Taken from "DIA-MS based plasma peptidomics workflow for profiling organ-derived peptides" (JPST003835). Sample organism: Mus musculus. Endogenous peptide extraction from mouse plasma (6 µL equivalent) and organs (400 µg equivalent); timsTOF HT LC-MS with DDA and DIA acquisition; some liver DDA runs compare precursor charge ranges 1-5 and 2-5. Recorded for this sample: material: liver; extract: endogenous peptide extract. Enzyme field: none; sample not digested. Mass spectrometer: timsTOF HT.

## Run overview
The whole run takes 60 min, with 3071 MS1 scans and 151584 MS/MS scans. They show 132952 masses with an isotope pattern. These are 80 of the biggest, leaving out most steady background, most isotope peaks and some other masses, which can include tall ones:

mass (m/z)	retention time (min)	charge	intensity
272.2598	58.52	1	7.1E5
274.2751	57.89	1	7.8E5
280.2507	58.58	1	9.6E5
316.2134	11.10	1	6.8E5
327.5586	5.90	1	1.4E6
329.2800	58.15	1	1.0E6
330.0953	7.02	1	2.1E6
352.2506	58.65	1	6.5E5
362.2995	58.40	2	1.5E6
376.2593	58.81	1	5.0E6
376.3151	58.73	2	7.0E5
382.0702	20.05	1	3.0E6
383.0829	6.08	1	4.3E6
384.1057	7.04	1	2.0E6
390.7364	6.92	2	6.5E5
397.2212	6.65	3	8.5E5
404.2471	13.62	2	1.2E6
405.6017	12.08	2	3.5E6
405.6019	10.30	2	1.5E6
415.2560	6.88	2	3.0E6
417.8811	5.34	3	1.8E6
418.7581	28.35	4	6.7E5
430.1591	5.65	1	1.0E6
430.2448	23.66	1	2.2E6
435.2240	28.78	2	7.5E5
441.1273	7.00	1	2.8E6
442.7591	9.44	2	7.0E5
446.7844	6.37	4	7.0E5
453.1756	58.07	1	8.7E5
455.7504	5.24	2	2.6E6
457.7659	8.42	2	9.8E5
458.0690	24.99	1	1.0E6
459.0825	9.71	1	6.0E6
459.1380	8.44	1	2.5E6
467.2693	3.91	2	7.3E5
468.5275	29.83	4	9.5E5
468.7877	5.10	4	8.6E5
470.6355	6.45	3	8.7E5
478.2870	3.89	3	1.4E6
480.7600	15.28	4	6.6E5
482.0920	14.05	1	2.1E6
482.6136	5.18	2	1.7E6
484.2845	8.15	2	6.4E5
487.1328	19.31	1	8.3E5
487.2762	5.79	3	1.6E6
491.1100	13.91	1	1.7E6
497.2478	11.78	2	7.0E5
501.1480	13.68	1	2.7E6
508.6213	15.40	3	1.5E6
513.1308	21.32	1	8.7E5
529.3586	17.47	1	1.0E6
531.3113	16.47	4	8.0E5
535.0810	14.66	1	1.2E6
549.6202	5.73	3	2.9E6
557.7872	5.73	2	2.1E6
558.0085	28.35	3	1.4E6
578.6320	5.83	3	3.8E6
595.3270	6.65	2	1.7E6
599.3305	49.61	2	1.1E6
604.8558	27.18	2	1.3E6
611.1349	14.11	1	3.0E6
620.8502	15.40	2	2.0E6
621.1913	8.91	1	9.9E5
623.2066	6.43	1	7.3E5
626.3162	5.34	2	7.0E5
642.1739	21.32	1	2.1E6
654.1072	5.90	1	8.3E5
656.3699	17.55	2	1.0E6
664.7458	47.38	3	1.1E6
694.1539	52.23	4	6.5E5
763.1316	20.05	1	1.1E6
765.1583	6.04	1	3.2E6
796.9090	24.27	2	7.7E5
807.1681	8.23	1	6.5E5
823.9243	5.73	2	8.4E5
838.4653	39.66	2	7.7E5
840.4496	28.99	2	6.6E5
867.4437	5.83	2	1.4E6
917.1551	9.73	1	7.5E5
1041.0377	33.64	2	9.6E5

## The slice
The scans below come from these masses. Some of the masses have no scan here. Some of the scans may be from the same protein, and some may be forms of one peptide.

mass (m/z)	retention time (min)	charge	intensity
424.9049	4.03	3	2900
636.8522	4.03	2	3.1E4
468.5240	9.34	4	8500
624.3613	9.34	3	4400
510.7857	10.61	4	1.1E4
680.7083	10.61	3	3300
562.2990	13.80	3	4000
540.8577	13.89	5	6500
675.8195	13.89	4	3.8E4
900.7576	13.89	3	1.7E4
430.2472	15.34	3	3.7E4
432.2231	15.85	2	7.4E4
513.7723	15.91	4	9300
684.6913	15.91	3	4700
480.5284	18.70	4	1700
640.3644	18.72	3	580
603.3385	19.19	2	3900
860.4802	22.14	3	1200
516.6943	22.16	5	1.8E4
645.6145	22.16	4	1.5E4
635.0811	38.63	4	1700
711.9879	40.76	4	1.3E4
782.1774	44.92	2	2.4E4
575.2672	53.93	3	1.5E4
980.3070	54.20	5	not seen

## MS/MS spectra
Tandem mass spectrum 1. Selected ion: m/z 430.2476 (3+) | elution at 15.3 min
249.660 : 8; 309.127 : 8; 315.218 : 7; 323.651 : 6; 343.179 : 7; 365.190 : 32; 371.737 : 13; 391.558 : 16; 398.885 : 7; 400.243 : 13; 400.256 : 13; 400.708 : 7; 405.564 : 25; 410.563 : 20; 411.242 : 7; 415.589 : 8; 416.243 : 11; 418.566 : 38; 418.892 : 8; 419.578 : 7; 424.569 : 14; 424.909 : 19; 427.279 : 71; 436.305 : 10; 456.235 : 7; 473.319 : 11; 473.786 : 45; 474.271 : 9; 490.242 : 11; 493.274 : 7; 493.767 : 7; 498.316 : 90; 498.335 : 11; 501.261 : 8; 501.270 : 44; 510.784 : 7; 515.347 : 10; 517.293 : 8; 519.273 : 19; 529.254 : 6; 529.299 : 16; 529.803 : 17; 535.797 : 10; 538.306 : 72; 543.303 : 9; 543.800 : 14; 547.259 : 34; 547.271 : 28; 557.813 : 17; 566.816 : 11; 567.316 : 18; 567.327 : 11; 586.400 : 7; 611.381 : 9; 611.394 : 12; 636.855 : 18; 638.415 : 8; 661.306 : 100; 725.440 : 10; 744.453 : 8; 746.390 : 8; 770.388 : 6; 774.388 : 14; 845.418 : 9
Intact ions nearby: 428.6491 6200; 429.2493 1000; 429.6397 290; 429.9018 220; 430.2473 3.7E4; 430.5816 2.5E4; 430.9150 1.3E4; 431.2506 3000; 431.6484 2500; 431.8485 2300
Fragment matches: {"y4": 515.347, "y6++": 371.737, "y7++": 400.243, "y8++": 473.786, "y9++": 538.306, "y10+++": 411.242, "b3": 343.179, "b4": 490.242, "b5": 547.259, "b6": 661.306, "b7": 774.388, "b8": 845.418, "b9++": 501.270, "b10++": 557.813, "y3-NH3": 427.279, "y4-NH3": 498.316, "y4-NH3++": 249.660, "y5-NH3": 611.394, "y6-NH3": 725.440, "y9-H2O++": 529.299, "b5-H2O": 529.254, "a5": 519.273, "precursor-NH3+++": 424.569, "y9-H2O++ M+1": 529.803}
Candidate sequences:
1) GREFGNLARIR (high, 99%)
From: Cytochrome b-c1 complex subunit 8 (Uqcrq, Q9CQ69)

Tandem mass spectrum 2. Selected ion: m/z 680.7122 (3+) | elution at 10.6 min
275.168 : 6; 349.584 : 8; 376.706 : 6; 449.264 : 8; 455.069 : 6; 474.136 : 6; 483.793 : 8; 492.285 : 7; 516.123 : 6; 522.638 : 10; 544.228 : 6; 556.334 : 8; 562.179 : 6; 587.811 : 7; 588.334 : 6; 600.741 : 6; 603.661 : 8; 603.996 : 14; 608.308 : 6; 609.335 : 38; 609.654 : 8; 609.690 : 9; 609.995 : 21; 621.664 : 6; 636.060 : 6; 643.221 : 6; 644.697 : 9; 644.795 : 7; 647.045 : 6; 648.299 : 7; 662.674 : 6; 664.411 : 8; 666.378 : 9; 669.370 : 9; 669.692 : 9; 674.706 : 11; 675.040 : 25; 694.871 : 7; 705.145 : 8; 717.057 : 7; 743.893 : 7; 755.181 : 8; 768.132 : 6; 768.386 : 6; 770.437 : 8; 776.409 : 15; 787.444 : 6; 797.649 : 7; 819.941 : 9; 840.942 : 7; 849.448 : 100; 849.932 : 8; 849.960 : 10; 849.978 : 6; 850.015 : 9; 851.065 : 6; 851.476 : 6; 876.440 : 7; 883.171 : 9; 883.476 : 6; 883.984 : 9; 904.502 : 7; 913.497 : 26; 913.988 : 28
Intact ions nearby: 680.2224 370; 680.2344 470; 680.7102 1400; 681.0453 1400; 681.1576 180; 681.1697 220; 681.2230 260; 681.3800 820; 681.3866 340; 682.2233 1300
Fragment matches: {"y2": 275.168, "y14++": 849.448, "y15++": 913.497, "y15+++": 609.335, "b9++": 492.285, "b10++": 556.334, "b15++": 883.476, "y14-NH3++": 840.942, "y15-H2O++": 904.502, "precursor-H2O+++": 674.706, "precursor-NH3+++": 675.040, "b15++ M+1": 883.984}
Candidate sequences:
1) TIKPDVNKSKEYFSKQK (fairly high, 90%)
From: Peroxiredoxin-1 (Prdx1, P35700)

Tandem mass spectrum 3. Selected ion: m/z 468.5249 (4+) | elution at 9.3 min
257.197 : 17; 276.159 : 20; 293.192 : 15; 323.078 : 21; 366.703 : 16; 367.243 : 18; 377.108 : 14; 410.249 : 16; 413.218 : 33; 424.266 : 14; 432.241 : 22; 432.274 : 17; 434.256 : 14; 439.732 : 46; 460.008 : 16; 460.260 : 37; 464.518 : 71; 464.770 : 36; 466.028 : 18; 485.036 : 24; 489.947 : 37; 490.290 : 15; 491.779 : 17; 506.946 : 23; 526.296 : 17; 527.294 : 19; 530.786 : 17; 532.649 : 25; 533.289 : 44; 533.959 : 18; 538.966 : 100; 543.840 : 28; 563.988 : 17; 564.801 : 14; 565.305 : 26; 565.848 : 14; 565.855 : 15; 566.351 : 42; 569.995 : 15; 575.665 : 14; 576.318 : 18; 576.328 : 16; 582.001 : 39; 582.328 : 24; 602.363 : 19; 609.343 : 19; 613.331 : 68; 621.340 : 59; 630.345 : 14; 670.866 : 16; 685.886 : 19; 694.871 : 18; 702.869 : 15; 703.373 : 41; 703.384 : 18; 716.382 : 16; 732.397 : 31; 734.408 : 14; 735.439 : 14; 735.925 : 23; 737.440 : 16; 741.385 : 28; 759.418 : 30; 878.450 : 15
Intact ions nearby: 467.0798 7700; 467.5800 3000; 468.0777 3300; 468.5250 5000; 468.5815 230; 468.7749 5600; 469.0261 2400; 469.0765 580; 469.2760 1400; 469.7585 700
Fragment matches: {"y2": 276.159, "y3": 413.218, "y4": 526.296, "y5": 613.331, "y6": 741.385, "y7": 878.450, "y7++": 439.732, "y9++": 564.801, "y10++": 621.340, "y11++": 702.869, "y12++": 759.418, "y13+++": 538.966, "b2": 257.197, "b9++": 565.848, "b13+++": 532.649, "internal PLYLHL": 737.440}
Candidate sequences:
1) KKPLYLHLHQSLHKE (high, 99%)
From: Axin interactor, dorsalization-associated protein (Aida, Q8C4Q6)

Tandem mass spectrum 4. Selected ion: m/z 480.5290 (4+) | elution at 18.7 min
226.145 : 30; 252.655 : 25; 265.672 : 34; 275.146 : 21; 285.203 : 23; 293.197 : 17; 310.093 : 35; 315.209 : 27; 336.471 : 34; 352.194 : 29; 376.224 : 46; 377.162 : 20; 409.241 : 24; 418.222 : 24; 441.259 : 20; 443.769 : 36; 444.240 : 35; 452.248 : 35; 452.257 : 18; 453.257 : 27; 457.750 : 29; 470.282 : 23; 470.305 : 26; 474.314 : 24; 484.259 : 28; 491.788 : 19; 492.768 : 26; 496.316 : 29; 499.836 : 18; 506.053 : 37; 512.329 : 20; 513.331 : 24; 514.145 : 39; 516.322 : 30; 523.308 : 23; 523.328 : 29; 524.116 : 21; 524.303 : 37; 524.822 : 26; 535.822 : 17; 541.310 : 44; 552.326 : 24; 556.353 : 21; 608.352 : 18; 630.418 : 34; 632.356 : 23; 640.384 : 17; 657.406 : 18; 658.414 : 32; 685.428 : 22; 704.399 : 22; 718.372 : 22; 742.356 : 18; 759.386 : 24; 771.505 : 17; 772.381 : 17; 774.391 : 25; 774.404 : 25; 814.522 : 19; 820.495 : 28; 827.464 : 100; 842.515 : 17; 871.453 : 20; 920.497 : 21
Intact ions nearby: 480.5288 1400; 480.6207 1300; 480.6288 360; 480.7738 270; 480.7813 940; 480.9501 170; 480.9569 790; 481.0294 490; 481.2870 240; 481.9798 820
Fragment matches: {"y3": 376.224, "y7": 827.464, "b2": 285.203, "b6": 657.406, "b5-NH3": 541.310, "b6-NH3": 640.384}
Candidate sequences:
1) KRATTVIANHPPEKPLF (fairly high, 90%)
From: Arylsulfatase B (Arsb, P50429)

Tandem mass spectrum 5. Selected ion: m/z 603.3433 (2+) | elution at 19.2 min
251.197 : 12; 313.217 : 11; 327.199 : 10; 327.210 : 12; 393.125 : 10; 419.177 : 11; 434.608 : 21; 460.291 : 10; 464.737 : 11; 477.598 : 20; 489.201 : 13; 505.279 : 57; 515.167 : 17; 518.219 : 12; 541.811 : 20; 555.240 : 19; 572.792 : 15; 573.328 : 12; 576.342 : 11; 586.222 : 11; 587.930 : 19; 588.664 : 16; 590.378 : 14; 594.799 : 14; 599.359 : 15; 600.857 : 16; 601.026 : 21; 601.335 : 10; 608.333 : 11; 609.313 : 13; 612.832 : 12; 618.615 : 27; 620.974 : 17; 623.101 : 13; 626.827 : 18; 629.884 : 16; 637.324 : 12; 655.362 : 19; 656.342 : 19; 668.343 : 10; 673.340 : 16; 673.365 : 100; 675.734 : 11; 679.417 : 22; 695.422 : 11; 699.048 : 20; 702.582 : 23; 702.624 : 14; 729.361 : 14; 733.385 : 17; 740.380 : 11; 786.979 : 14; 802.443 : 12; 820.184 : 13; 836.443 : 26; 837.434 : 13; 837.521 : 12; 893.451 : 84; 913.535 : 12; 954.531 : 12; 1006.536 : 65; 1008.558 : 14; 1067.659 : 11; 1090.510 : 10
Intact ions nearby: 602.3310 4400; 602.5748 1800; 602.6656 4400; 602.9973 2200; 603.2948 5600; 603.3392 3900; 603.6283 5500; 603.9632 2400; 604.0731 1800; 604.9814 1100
Fragment matches: {"y4": 505.279, "y6": 673.365, "y7": 836.443, "y8": 893.451, "y9": 1006.536, "b3": 313.217, "y6-NH3": 656.342}
Candidate sequences:
1) AKIGYPAPNFK (high, 99%)
From: Peroxiredoxin-1 (Prdx1, P35700)

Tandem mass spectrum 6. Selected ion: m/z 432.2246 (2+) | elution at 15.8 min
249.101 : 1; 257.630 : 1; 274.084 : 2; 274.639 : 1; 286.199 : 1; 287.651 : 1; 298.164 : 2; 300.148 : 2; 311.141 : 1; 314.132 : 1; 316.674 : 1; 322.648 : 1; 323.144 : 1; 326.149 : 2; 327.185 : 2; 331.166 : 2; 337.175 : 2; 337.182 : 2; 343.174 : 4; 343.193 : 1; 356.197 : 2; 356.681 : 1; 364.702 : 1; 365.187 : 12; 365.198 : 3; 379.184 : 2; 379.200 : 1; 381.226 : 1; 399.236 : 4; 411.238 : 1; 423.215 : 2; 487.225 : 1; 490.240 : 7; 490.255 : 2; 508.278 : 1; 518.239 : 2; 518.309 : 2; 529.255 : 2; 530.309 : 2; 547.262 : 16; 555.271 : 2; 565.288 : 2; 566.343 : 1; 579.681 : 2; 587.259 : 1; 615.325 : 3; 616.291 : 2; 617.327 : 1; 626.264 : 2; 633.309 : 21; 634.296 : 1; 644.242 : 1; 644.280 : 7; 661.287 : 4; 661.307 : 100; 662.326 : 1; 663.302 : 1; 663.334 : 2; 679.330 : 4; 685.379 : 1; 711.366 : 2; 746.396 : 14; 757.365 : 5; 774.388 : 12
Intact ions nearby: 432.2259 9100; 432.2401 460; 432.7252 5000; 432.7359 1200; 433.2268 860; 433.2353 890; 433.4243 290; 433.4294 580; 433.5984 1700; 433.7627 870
Relative to scan 1, this peptide measures about 425.29 Da lighter. Recurring here: scan 1's b3, b4, b5, b6 and b7.
Fragment matches: {"b3": 343.174, "b4": 490.240, "b5": 547.262, "b6": 661.307, "b7": 774.388, "b3-NH3": 326.149, "b5-H2O": 529.255, "b6-NH3": 644.280, "b7-NH3": 757.365, "b7-NH3++": 379.184, "a6": 633.309, "a7": 746.396, "precursor-H2O++": 423.215}
Candidate sequences:
1) GREFGNLA (high, 98%)
From: Cytochrome b-c1 complex subunit 8 (Uqcrq, Q9CQ69)

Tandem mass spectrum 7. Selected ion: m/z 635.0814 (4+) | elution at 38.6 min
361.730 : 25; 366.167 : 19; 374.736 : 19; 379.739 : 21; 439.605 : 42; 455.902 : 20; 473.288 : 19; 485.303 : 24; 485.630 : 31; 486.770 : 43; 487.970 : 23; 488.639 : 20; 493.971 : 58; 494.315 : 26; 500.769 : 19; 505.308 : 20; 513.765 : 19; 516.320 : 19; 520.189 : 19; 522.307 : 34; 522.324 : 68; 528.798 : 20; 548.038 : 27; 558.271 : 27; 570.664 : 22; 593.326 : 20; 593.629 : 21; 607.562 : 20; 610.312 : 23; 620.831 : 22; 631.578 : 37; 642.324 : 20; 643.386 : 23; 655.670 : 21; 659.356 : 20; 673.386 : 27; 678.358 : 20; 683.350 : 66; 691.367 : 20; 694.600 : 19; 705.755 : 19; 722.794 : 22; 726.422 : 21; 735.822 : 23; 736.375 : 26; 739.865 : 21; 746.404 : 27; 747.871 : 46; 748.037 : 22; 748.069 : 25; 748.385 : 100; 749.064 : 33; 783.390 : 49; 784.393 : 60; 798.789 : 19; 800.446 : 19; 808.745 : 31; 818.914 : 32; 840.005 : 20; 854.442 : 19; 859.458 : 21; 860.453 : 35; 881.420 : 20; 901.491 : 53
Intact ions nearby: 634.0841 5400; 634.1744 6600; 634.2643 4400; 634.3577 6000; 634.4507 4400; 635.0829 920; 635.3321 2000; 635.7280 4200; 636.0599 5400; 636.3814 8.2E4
Fragment matches: {"y11++": 683.350, "y11+++": 455.902, "y12++": 747.871, "y13++": 783.390, "y14++": 818.914, "y21+++": 808.745, "b4": 485.303, "b6": 673.386, "b8": 901.491, "b9++": 486.770, "b15++": 859.458, "y10-NH3++": 610.312, "b12-H2O++": 642.324}
Candidate sequences:
1) IKKDSTLDAAEEIFRAWNSQKS (fairly high, 90%)
From: Kynurenine--oxoglutarate transaminase 3 (Kyat3, Q71RI9)

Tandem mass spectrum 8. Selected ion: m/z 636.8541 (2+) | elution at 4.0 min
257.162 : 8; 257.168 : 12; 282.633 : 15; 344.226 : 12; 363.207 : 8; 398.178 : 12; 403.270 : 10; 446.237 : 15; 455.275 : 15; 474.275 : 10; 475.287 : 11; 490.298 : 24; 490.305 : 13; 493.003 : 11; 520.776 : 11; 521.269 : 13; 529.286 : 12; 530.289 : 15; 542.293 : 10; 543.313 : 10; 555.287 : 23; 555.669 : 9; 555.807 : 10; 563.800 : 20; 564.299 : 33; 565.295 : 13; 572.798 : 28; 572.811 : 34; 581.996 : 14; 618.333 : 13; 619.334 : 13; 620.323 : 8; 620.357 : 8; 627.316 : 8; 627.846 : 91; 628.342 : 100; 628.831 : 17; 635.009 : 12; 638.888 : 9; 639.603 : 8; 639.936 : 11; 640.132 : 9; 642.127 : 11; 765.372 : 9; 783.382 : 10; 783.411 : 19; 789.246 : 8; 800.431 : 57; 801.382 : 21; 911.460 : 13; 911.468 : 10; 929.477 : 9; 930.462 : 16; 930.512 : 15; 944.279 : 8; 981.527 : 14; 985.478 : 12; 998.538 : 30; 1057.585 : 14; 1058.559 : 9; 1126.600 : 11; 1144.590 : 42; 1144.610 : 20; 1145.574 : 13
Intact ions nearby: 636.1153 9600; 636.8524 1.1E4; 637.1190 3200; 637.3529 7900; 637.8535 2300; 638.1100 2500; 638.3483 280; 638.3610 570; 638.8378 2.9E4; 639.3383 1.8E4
Fragment matches: {"y3": 403.270, "y4": 490.298, "y6": 800.431, "y7": 929.477, "y8": 1057.585, "y8++": 529.286, "y9": 1144.590, "y9++": 572.798, "b3": 344.226, "b6": 783.411, "b8": 998.538, "b9": 1126.600, "b9++": 563.800, "y2-H2O": 257.162, "y7-H2O": 911.460, "y8-NH3++": 520.776, "y9-NH3++": 564.299, "b5-H2O": 618.333, "b9-NH3++": 555.287, "precursor-H2O++": 627.846, "precursor-NH3++": 628.342}
Candidate sequences:
1) KSKEYFSKQK (high, 99%)
From: Peroxiredoxin-1 (Prdx1, P35700)

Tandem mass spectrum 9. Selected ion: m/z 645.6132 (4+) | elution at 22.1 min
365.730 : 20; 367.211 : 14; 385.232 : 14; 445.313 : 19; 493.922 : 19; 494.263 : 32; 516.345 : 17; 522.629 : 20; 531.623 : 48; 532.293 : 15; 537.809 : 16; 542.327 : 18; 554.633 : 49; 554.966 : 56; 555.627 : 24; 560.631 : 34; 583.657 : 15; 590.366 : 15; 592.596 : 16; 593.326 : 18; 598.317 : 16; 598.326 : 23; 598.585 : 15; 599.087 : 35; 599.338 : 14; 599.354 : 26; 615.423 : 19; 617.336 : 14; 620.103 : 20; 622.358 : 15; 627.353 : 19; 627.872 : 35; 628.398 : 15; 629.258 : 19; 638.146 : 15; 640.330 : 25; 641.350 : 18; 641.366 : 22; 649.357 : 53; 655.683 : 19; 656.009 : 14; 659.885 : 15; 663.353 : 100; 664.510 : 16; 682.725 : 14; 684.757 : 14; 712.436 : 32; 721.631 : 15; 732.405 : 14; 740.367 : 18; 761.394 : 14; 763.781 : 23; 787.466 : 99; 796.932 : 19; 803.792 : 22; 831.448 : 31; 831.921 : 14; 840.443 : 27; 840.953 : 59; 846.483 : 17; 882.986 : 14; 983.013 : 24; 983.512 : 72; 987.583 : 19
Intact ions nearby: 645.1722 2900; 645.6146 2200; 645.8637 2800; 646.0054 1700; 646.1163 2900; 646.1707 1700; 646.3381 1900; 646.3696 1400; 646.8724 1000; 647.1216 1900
Fragment matches: {"y4": 445.313, "y5": 516.345, "y6": 615.423, "y7++": 365.730, "y8": 787.466, "y10": 987.583, "y13++": 627.872, "b6": 761.394, "b11++": 663.353, "b13+++": 493.922, "b14++": 796.932, "b14+++": 531.623, "b15++": 840.443, "b15+++": 560.631, "b16+++": 598.326, "b17+++": 617.336, "b18++": 983.013, "b18+++": 655.683, "y7-H2O": 712.436, "y8-H2O++": 385.232, "y11-NH3++": 542.327, "b15-H2O++": 831.448, "b15-NH3++": 831.921, "precursor-NH3++++": 641.350}
Candidate sequences:
1) SEYRPKIKGEHPGLSIGDVAKKLG (fairly high, 90%)
From: High mobility group protein B1 (Hmgb1, P63158)

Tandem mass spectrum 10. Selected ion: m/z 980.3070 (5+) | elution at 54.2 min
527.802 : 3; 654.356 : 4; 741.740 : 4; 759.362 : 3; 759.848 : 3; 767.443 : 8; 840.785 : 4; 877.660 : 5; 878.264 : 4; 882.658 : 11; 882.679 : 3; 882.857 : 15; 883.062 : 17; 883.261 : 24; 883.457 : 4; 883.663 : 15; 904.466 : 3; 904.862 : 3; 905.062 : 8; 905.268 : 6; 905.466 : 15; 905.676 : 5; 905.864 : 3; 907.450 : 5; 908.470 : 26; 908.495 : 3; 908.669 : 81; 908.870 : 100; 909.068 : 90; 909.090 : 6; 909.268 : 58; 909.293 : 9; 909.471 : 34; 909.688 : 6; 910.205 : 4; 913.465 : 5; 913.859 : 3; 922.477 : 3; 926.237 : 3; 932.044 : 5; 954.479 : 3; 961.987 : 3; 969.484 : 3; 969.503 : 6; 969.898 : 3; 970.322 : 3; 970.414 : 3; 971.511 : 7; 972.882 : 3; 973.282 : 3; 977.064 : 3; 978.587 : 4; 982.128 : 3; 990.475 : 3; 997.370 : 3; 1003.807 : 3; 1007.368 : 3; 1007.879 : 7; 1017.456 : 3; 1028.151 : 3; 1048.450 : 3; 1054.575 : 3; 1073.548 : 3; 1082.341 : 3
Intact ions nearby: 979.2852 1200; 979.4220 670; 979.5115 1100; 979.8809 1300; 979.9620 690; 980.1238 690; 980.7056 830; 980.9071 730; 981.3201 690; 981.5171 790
Fragment matches: -
Candidate sequences: no peptide assigned

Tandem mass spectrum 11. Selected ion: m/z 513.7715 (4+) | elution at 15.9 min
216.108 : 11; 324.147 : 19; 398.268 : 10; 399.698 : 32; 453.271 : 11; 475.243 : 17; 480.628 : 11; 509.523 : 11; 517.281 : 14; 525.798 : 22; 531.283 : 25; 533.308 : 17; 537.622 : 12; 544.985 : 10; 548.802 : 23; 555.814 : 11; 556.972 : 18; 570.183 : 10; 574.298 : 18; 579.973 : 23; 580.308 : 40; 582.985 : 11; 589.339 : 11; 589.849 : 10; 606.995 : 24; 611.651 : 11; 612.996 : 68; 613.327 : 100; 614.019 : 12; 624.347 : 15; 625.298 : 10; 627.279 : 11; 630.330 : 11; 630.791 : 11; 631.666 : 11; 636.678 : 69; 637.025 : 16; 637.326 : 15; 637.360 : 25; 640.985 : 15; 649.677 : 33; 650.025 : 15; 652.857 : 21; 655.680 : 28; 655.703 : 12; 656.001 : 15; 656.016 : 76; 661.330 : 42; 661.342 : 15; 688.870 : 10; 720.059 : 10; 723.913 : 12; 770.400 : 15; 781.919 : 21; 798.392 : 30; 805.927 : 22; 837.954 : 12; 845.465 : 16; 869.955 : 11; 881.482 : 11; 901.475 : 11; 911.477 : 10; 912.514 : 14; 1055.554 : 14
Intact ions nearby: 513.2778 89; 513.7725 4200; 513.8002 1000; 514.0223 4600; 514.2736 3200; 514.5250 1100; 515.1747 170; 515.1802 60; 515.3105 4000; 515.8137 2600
Fragment matches: {"y4": 475.243, "y5": 661.330, "y6": 798.392, "y6++": 399.698, "y7": 911.477, "y9++": 548.802, "y14+++": 579.973, "y15+++": 612.996, "y16+++": 636.678, "y17+++": 655.680, "precursor-NH3++++": 509.523, "y14+++ M+1": 580.308, "y15+++ M+1": 613.327}
Candidate sequences:
1) SGAVQLREDGKIHWAKEQ (high, 99%)
From: Trifunctional purine biosynthetic protein adenosine-3 (Gart, Q64737)

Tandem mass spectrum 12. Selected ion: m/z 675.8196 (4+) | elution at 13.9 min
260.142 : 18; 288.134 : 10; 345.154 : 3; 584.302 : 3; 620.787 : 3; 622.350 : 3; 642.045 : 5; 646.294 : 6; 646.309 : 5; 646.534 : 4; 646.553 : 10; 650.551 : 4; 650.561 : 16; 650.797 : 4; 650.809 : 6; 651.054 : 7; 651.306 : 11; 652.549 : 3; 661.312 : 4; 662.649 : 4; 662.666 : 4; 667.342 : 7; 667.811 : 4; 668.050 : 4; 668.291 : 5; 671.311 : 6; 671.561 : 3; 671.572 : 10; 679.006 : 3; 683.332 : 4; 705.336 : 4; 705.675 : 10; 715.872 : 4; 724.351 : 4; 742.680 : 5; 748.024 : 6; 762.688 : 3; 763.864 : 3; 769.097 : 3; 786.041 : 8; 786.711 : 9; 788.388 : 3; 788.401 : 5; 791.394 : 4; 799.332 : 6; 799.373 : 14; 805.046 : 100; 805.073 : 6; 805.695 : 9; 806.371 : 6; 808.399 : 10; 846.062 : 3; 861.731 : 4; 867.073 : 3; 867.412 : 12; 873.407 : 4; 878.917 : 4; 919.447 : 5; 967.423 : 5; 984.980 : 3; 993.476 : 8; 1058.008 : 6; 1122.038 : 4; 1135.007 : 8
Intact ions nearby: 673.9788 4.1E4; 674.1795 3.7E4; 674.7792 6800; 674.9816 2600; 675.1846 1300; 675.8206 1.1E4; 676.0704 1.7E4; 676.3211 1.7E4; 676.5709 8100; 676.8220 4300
Fragment matches: {"y5": 668.291, "y6": 799.332, "y8": 967.423, "y11++": 683.332, "y15++": 919.447, "y17+++": 705.336, "y18+++": 748.024, "y19+++": 786.041, "y20+++": 805.046, "y21+++": 867.073, "b2": 288.134, "b3": 345.154, "b14++": 867.412, "a2": 260.142, "precursor-H2O++++": 671.311, "precursor-NH3++++": 671.561, "y17+++ M+1": 705.675}
Candidate sequences:
1) TWGNQEFEQSKRKNPAMYENDK (fairly high, 90%)
From: Cytochrome b-c1 complex subunit 8 (Uqcrq, Q9CQ69)

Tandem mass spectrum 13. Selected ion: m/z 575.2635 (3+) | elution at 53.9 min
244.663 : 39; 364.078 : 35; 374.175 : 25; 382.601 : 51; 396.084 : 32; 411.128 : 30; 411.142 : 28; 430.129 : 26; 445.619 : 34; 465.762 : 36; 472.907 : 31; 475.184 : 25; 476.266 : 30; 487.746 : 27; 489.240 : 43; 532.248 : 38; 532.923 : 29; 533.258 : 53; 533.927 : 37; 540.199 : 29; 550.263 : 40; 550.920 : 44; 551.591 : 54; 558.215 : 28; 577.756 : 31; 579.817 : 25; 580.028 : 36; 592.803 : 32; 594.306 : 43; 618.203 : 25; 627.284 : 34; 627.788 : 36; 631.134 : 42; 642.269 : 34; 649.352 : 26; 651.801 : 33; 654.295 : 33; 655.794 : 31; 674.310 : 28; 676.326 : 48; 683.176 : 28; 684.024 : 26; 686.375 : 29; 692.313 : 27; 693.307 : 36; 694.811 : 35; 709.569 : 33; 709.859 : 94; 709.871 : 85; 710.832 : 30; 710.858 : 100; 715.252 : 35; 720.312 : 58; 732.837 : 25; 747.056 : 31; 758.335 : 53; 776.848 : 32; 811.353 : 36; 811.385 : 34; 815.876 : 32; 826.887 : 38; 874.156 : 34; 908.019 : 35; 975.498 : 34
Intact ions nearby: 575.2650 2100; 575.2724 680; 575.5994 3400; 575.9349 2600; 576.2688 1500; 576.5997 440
Fragment matches: -
Candidate sequences: no peptide assigned

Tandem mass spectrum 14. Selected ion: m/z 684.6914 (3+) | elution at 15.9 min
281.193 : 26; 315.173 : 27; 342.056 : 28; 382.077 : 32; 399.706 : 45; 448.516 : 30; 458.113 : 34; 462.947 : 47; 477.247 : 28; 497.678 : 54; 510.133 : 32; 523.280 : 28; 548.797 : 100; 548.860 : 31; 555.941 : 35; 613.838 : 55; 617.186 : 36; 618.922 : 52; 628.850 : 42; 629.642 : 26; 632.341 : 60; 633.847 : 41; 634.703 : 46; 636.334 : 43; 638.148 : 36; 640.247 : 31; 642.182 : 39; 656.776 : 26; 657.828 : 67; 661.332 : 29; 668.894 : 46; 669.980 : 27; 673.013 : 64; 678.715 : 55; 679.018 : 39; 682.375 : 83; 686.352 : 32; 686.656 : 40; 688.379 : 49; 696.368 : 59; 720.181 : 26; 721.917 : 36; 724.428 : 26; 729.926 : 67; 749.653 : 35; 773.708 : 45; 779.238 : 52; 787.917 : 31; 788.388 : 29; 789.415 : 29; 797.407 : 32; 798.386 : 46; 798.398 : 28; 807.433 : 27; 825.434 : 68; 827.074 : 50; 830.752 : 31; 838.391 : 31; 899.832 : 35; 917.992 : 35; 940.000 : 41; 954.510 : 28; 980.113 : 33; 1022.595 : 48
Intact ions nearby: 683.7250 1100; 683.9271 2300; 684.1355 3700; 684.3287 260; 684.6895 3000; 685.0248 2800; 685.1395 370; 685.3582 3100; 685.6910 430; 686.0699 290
The same neutral mass as scan 11, at another charge and at about the same time. Shared peaks include scan 11's y5, y6, y6++ and y9++.
Fragment matches: {"y5": 661.332, "y6": 798.386, "y6++": 399.706, "y9++": 548.797, "y16++": 954.510, "b13++": 696.368, "b14++": 789.415, "precursor-NH3+++": 679.018}
Candidate sequences:
1) SGAVQLREDGKIHWAKEQ (fairly high, 90%)
From: Trifunctional purine biosynthetic protein adenosine-3 (Gart, Q64737)

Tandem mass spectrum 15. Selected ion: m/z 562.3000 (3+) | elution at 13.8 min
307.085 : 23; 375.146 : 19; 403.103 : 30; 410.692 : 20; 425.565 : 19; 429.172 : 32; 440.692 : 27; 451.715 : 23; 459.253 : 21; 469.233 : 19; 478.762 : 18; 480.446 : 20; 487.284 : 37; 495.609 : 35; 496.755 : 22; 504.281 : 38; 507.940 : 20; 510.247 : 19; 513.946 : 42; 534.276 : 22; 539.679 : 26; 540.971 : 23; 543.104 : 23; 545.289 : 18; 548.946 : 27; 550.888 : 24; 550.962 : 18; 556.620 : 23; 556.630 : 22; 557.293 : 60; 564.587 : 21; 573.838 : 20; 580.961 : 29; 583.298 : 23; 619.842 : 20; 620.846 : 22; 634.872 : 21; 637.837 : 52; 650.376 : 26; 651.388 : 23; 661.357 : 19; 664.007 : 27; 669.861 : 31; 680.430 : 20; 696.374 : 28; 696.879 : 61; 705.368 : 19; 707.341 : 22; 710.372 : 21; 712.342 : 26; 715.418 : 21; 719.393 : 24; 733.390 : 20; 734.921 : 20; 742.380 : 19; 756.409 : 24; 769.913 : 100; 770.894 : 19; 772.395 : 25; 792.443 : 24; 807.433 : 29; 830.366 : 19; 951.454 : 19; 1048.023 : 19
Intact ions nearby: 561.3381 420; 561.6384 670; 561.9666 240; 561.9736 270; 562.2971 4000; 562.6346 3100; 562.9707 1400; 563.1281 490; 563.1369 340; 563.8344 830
Fragment matches: {"y8++": 487.284, "y11++": 669.861, "y13++": 807.433, "b5": 583.298, "b6": 712.342, "b8++": 469.233, "b12++": 696.374, "b13++": 769.913, "y8-NH3++": 478.762, "y11-NH3++": 661.357, "b9-NH3++": 510.247, "b11-H2O++": 637.837, "precursor-NH3+++": 556.620}
Candidate sequences:
1) AM[Oxidation]KHVEPQVKQVFQ (high, 99%)
From: Mitochondrial import inner membrane translocase subunit TIM14 (Dnajc19, Q9CQV7)

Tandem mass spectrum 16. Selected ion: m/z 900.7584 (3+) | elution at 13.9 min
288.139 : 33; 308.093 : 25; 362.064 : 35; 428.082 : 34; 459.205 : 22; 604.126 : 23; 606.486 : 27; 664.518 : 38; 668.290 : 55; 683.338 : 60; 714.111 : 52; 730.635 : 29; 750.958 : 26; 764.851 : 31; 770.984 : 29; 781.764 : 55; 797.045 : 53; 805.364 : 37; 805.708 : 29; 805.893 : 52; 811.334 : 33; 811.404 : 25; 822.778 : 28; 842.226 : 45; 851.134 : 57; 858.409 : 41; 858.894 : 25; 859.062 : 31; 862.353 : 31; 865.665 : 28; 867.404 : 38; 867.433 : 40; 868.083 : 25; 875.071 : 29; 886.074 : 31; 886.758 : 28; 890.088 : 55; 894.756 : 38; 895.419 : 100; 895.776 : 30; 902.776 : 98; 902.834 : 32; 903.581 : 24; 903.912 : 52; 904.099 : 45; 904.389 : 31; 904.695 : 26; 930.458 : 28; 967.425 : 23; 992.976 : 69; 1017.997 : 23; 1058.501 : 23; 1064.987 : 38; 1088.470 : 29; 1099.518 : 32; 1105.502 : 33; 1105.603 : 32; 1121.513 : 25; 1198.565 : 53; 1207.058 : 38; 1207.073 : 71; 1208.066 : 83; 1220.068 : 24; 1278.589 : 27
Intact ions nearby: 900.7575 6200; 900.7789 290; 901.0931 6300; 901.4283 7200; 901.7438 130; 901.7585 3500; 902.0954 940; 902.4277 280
The same neutral mass as scan 12, at another charge and at about the same time. Recurring here: that scan's b2, y5, y8 and y11++.
Fragment matches: {"y5": 668.290, "y8": 967.425, "y11++": 683.338, "y16++": 992.976, "y18++": 1121.513, "y20++": 1207.058, "b2": 288.139, "b4": 459.205, "b14++": 867.433, "b20++": 1220.068, "y20-NH3++": 1198.565, "b14-H2O++": 858.409, "b14-NH3++": 858.894, "precursor-H2O+++": 894.756}
Candidate sequences:
1) TWGNQEFEQSKRKNPAMYENDK (fairly high, 90%)
From: Cytochrome b-c1 complex subunit 8 (Uqcrq, Q9CQ69)

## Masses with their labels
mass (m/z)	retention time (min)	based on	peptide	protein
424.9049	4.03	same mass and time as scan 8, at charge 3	KSKEYFSKQK	Prdx1
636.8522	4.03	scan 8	KSKEYFSKQK	Prdx1
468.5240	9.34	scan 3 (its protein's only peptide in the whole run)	KKPLYLHLHQSLHKE	Aida (rests on one peptide)
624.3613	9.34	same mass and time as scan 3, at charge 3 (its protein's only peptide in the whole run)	KKPLYLHLHQSLHKE	Aida (rests on one peptide)
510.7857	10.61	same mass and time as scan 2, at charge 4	TIKPDVNKSKEYFSKQK	Prdx1
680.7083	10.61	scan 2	TIKPDVNKSKEYFSKQK	Prdx1
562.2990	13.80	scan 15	AM[Oxidation]KHVEPQVKQVFQ	Dnajc19
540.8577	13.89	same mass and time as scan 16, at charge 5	TWGNQEFEQSKRKNPAMYENDK	Uqcrq
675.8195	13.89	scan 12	TWGNQEFEQSKRKNPAMYENDK	Uqcrq
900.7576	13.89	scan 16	TWGNQEFEQSKRKNPAMYENDK	Uqcrq
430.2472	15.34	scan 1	GREFGNLARIR	Uqcrq
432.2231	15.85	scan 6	GREFGNLA	Uqcrq
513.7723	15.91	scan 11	SGAVQLREDGKIHWAKEQ	Gart
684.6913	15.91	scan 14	SGAVQLREDGKIHWAKEQ	Gart
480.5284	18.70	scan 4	KRATTVIANHPPEKPLF	Arsb
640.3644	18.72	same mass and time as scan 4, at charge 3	KRATTVIANHPPEKPLF	Arsb
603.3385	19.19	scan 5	AKIGYPAPNFK	Prdx1
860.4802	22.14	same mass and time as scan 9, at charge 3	SEYRPKIKGEHPGLSIGDVAKKLG	Hmgb1
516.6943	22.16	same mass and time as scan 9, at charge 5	SEYRPKIKGEHPGLSIGDVAKKLG	Hmgb1
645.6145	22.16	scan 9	SEYRPKIKGEHPGLSIGDVAKKLG	Hmgb1
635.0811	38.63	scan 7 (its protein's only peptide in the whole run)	IKKDSTLDAAEEIFRAWNSQKS	Kyat3 (rests on one peptide)
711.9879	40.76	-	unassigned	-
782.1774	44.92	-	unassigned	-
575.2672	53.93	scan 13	unassigned	-
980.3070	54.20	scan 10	unassigned	-

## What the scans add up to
- Scans 1, 6, 12 and 16: 3 peptides of Cytochrome b-c1 complex subunit 8 (Uqcrq, Q9CQ69). These scans cover residues 2-12 and 61-82 of its 82 residues.
- Scans 2, 5 and 8: 3 peptides of Peroxiredoxin-1 (Prdx1, P35700). These scans cover residues 6-16 and 183-199 of its 199 residues.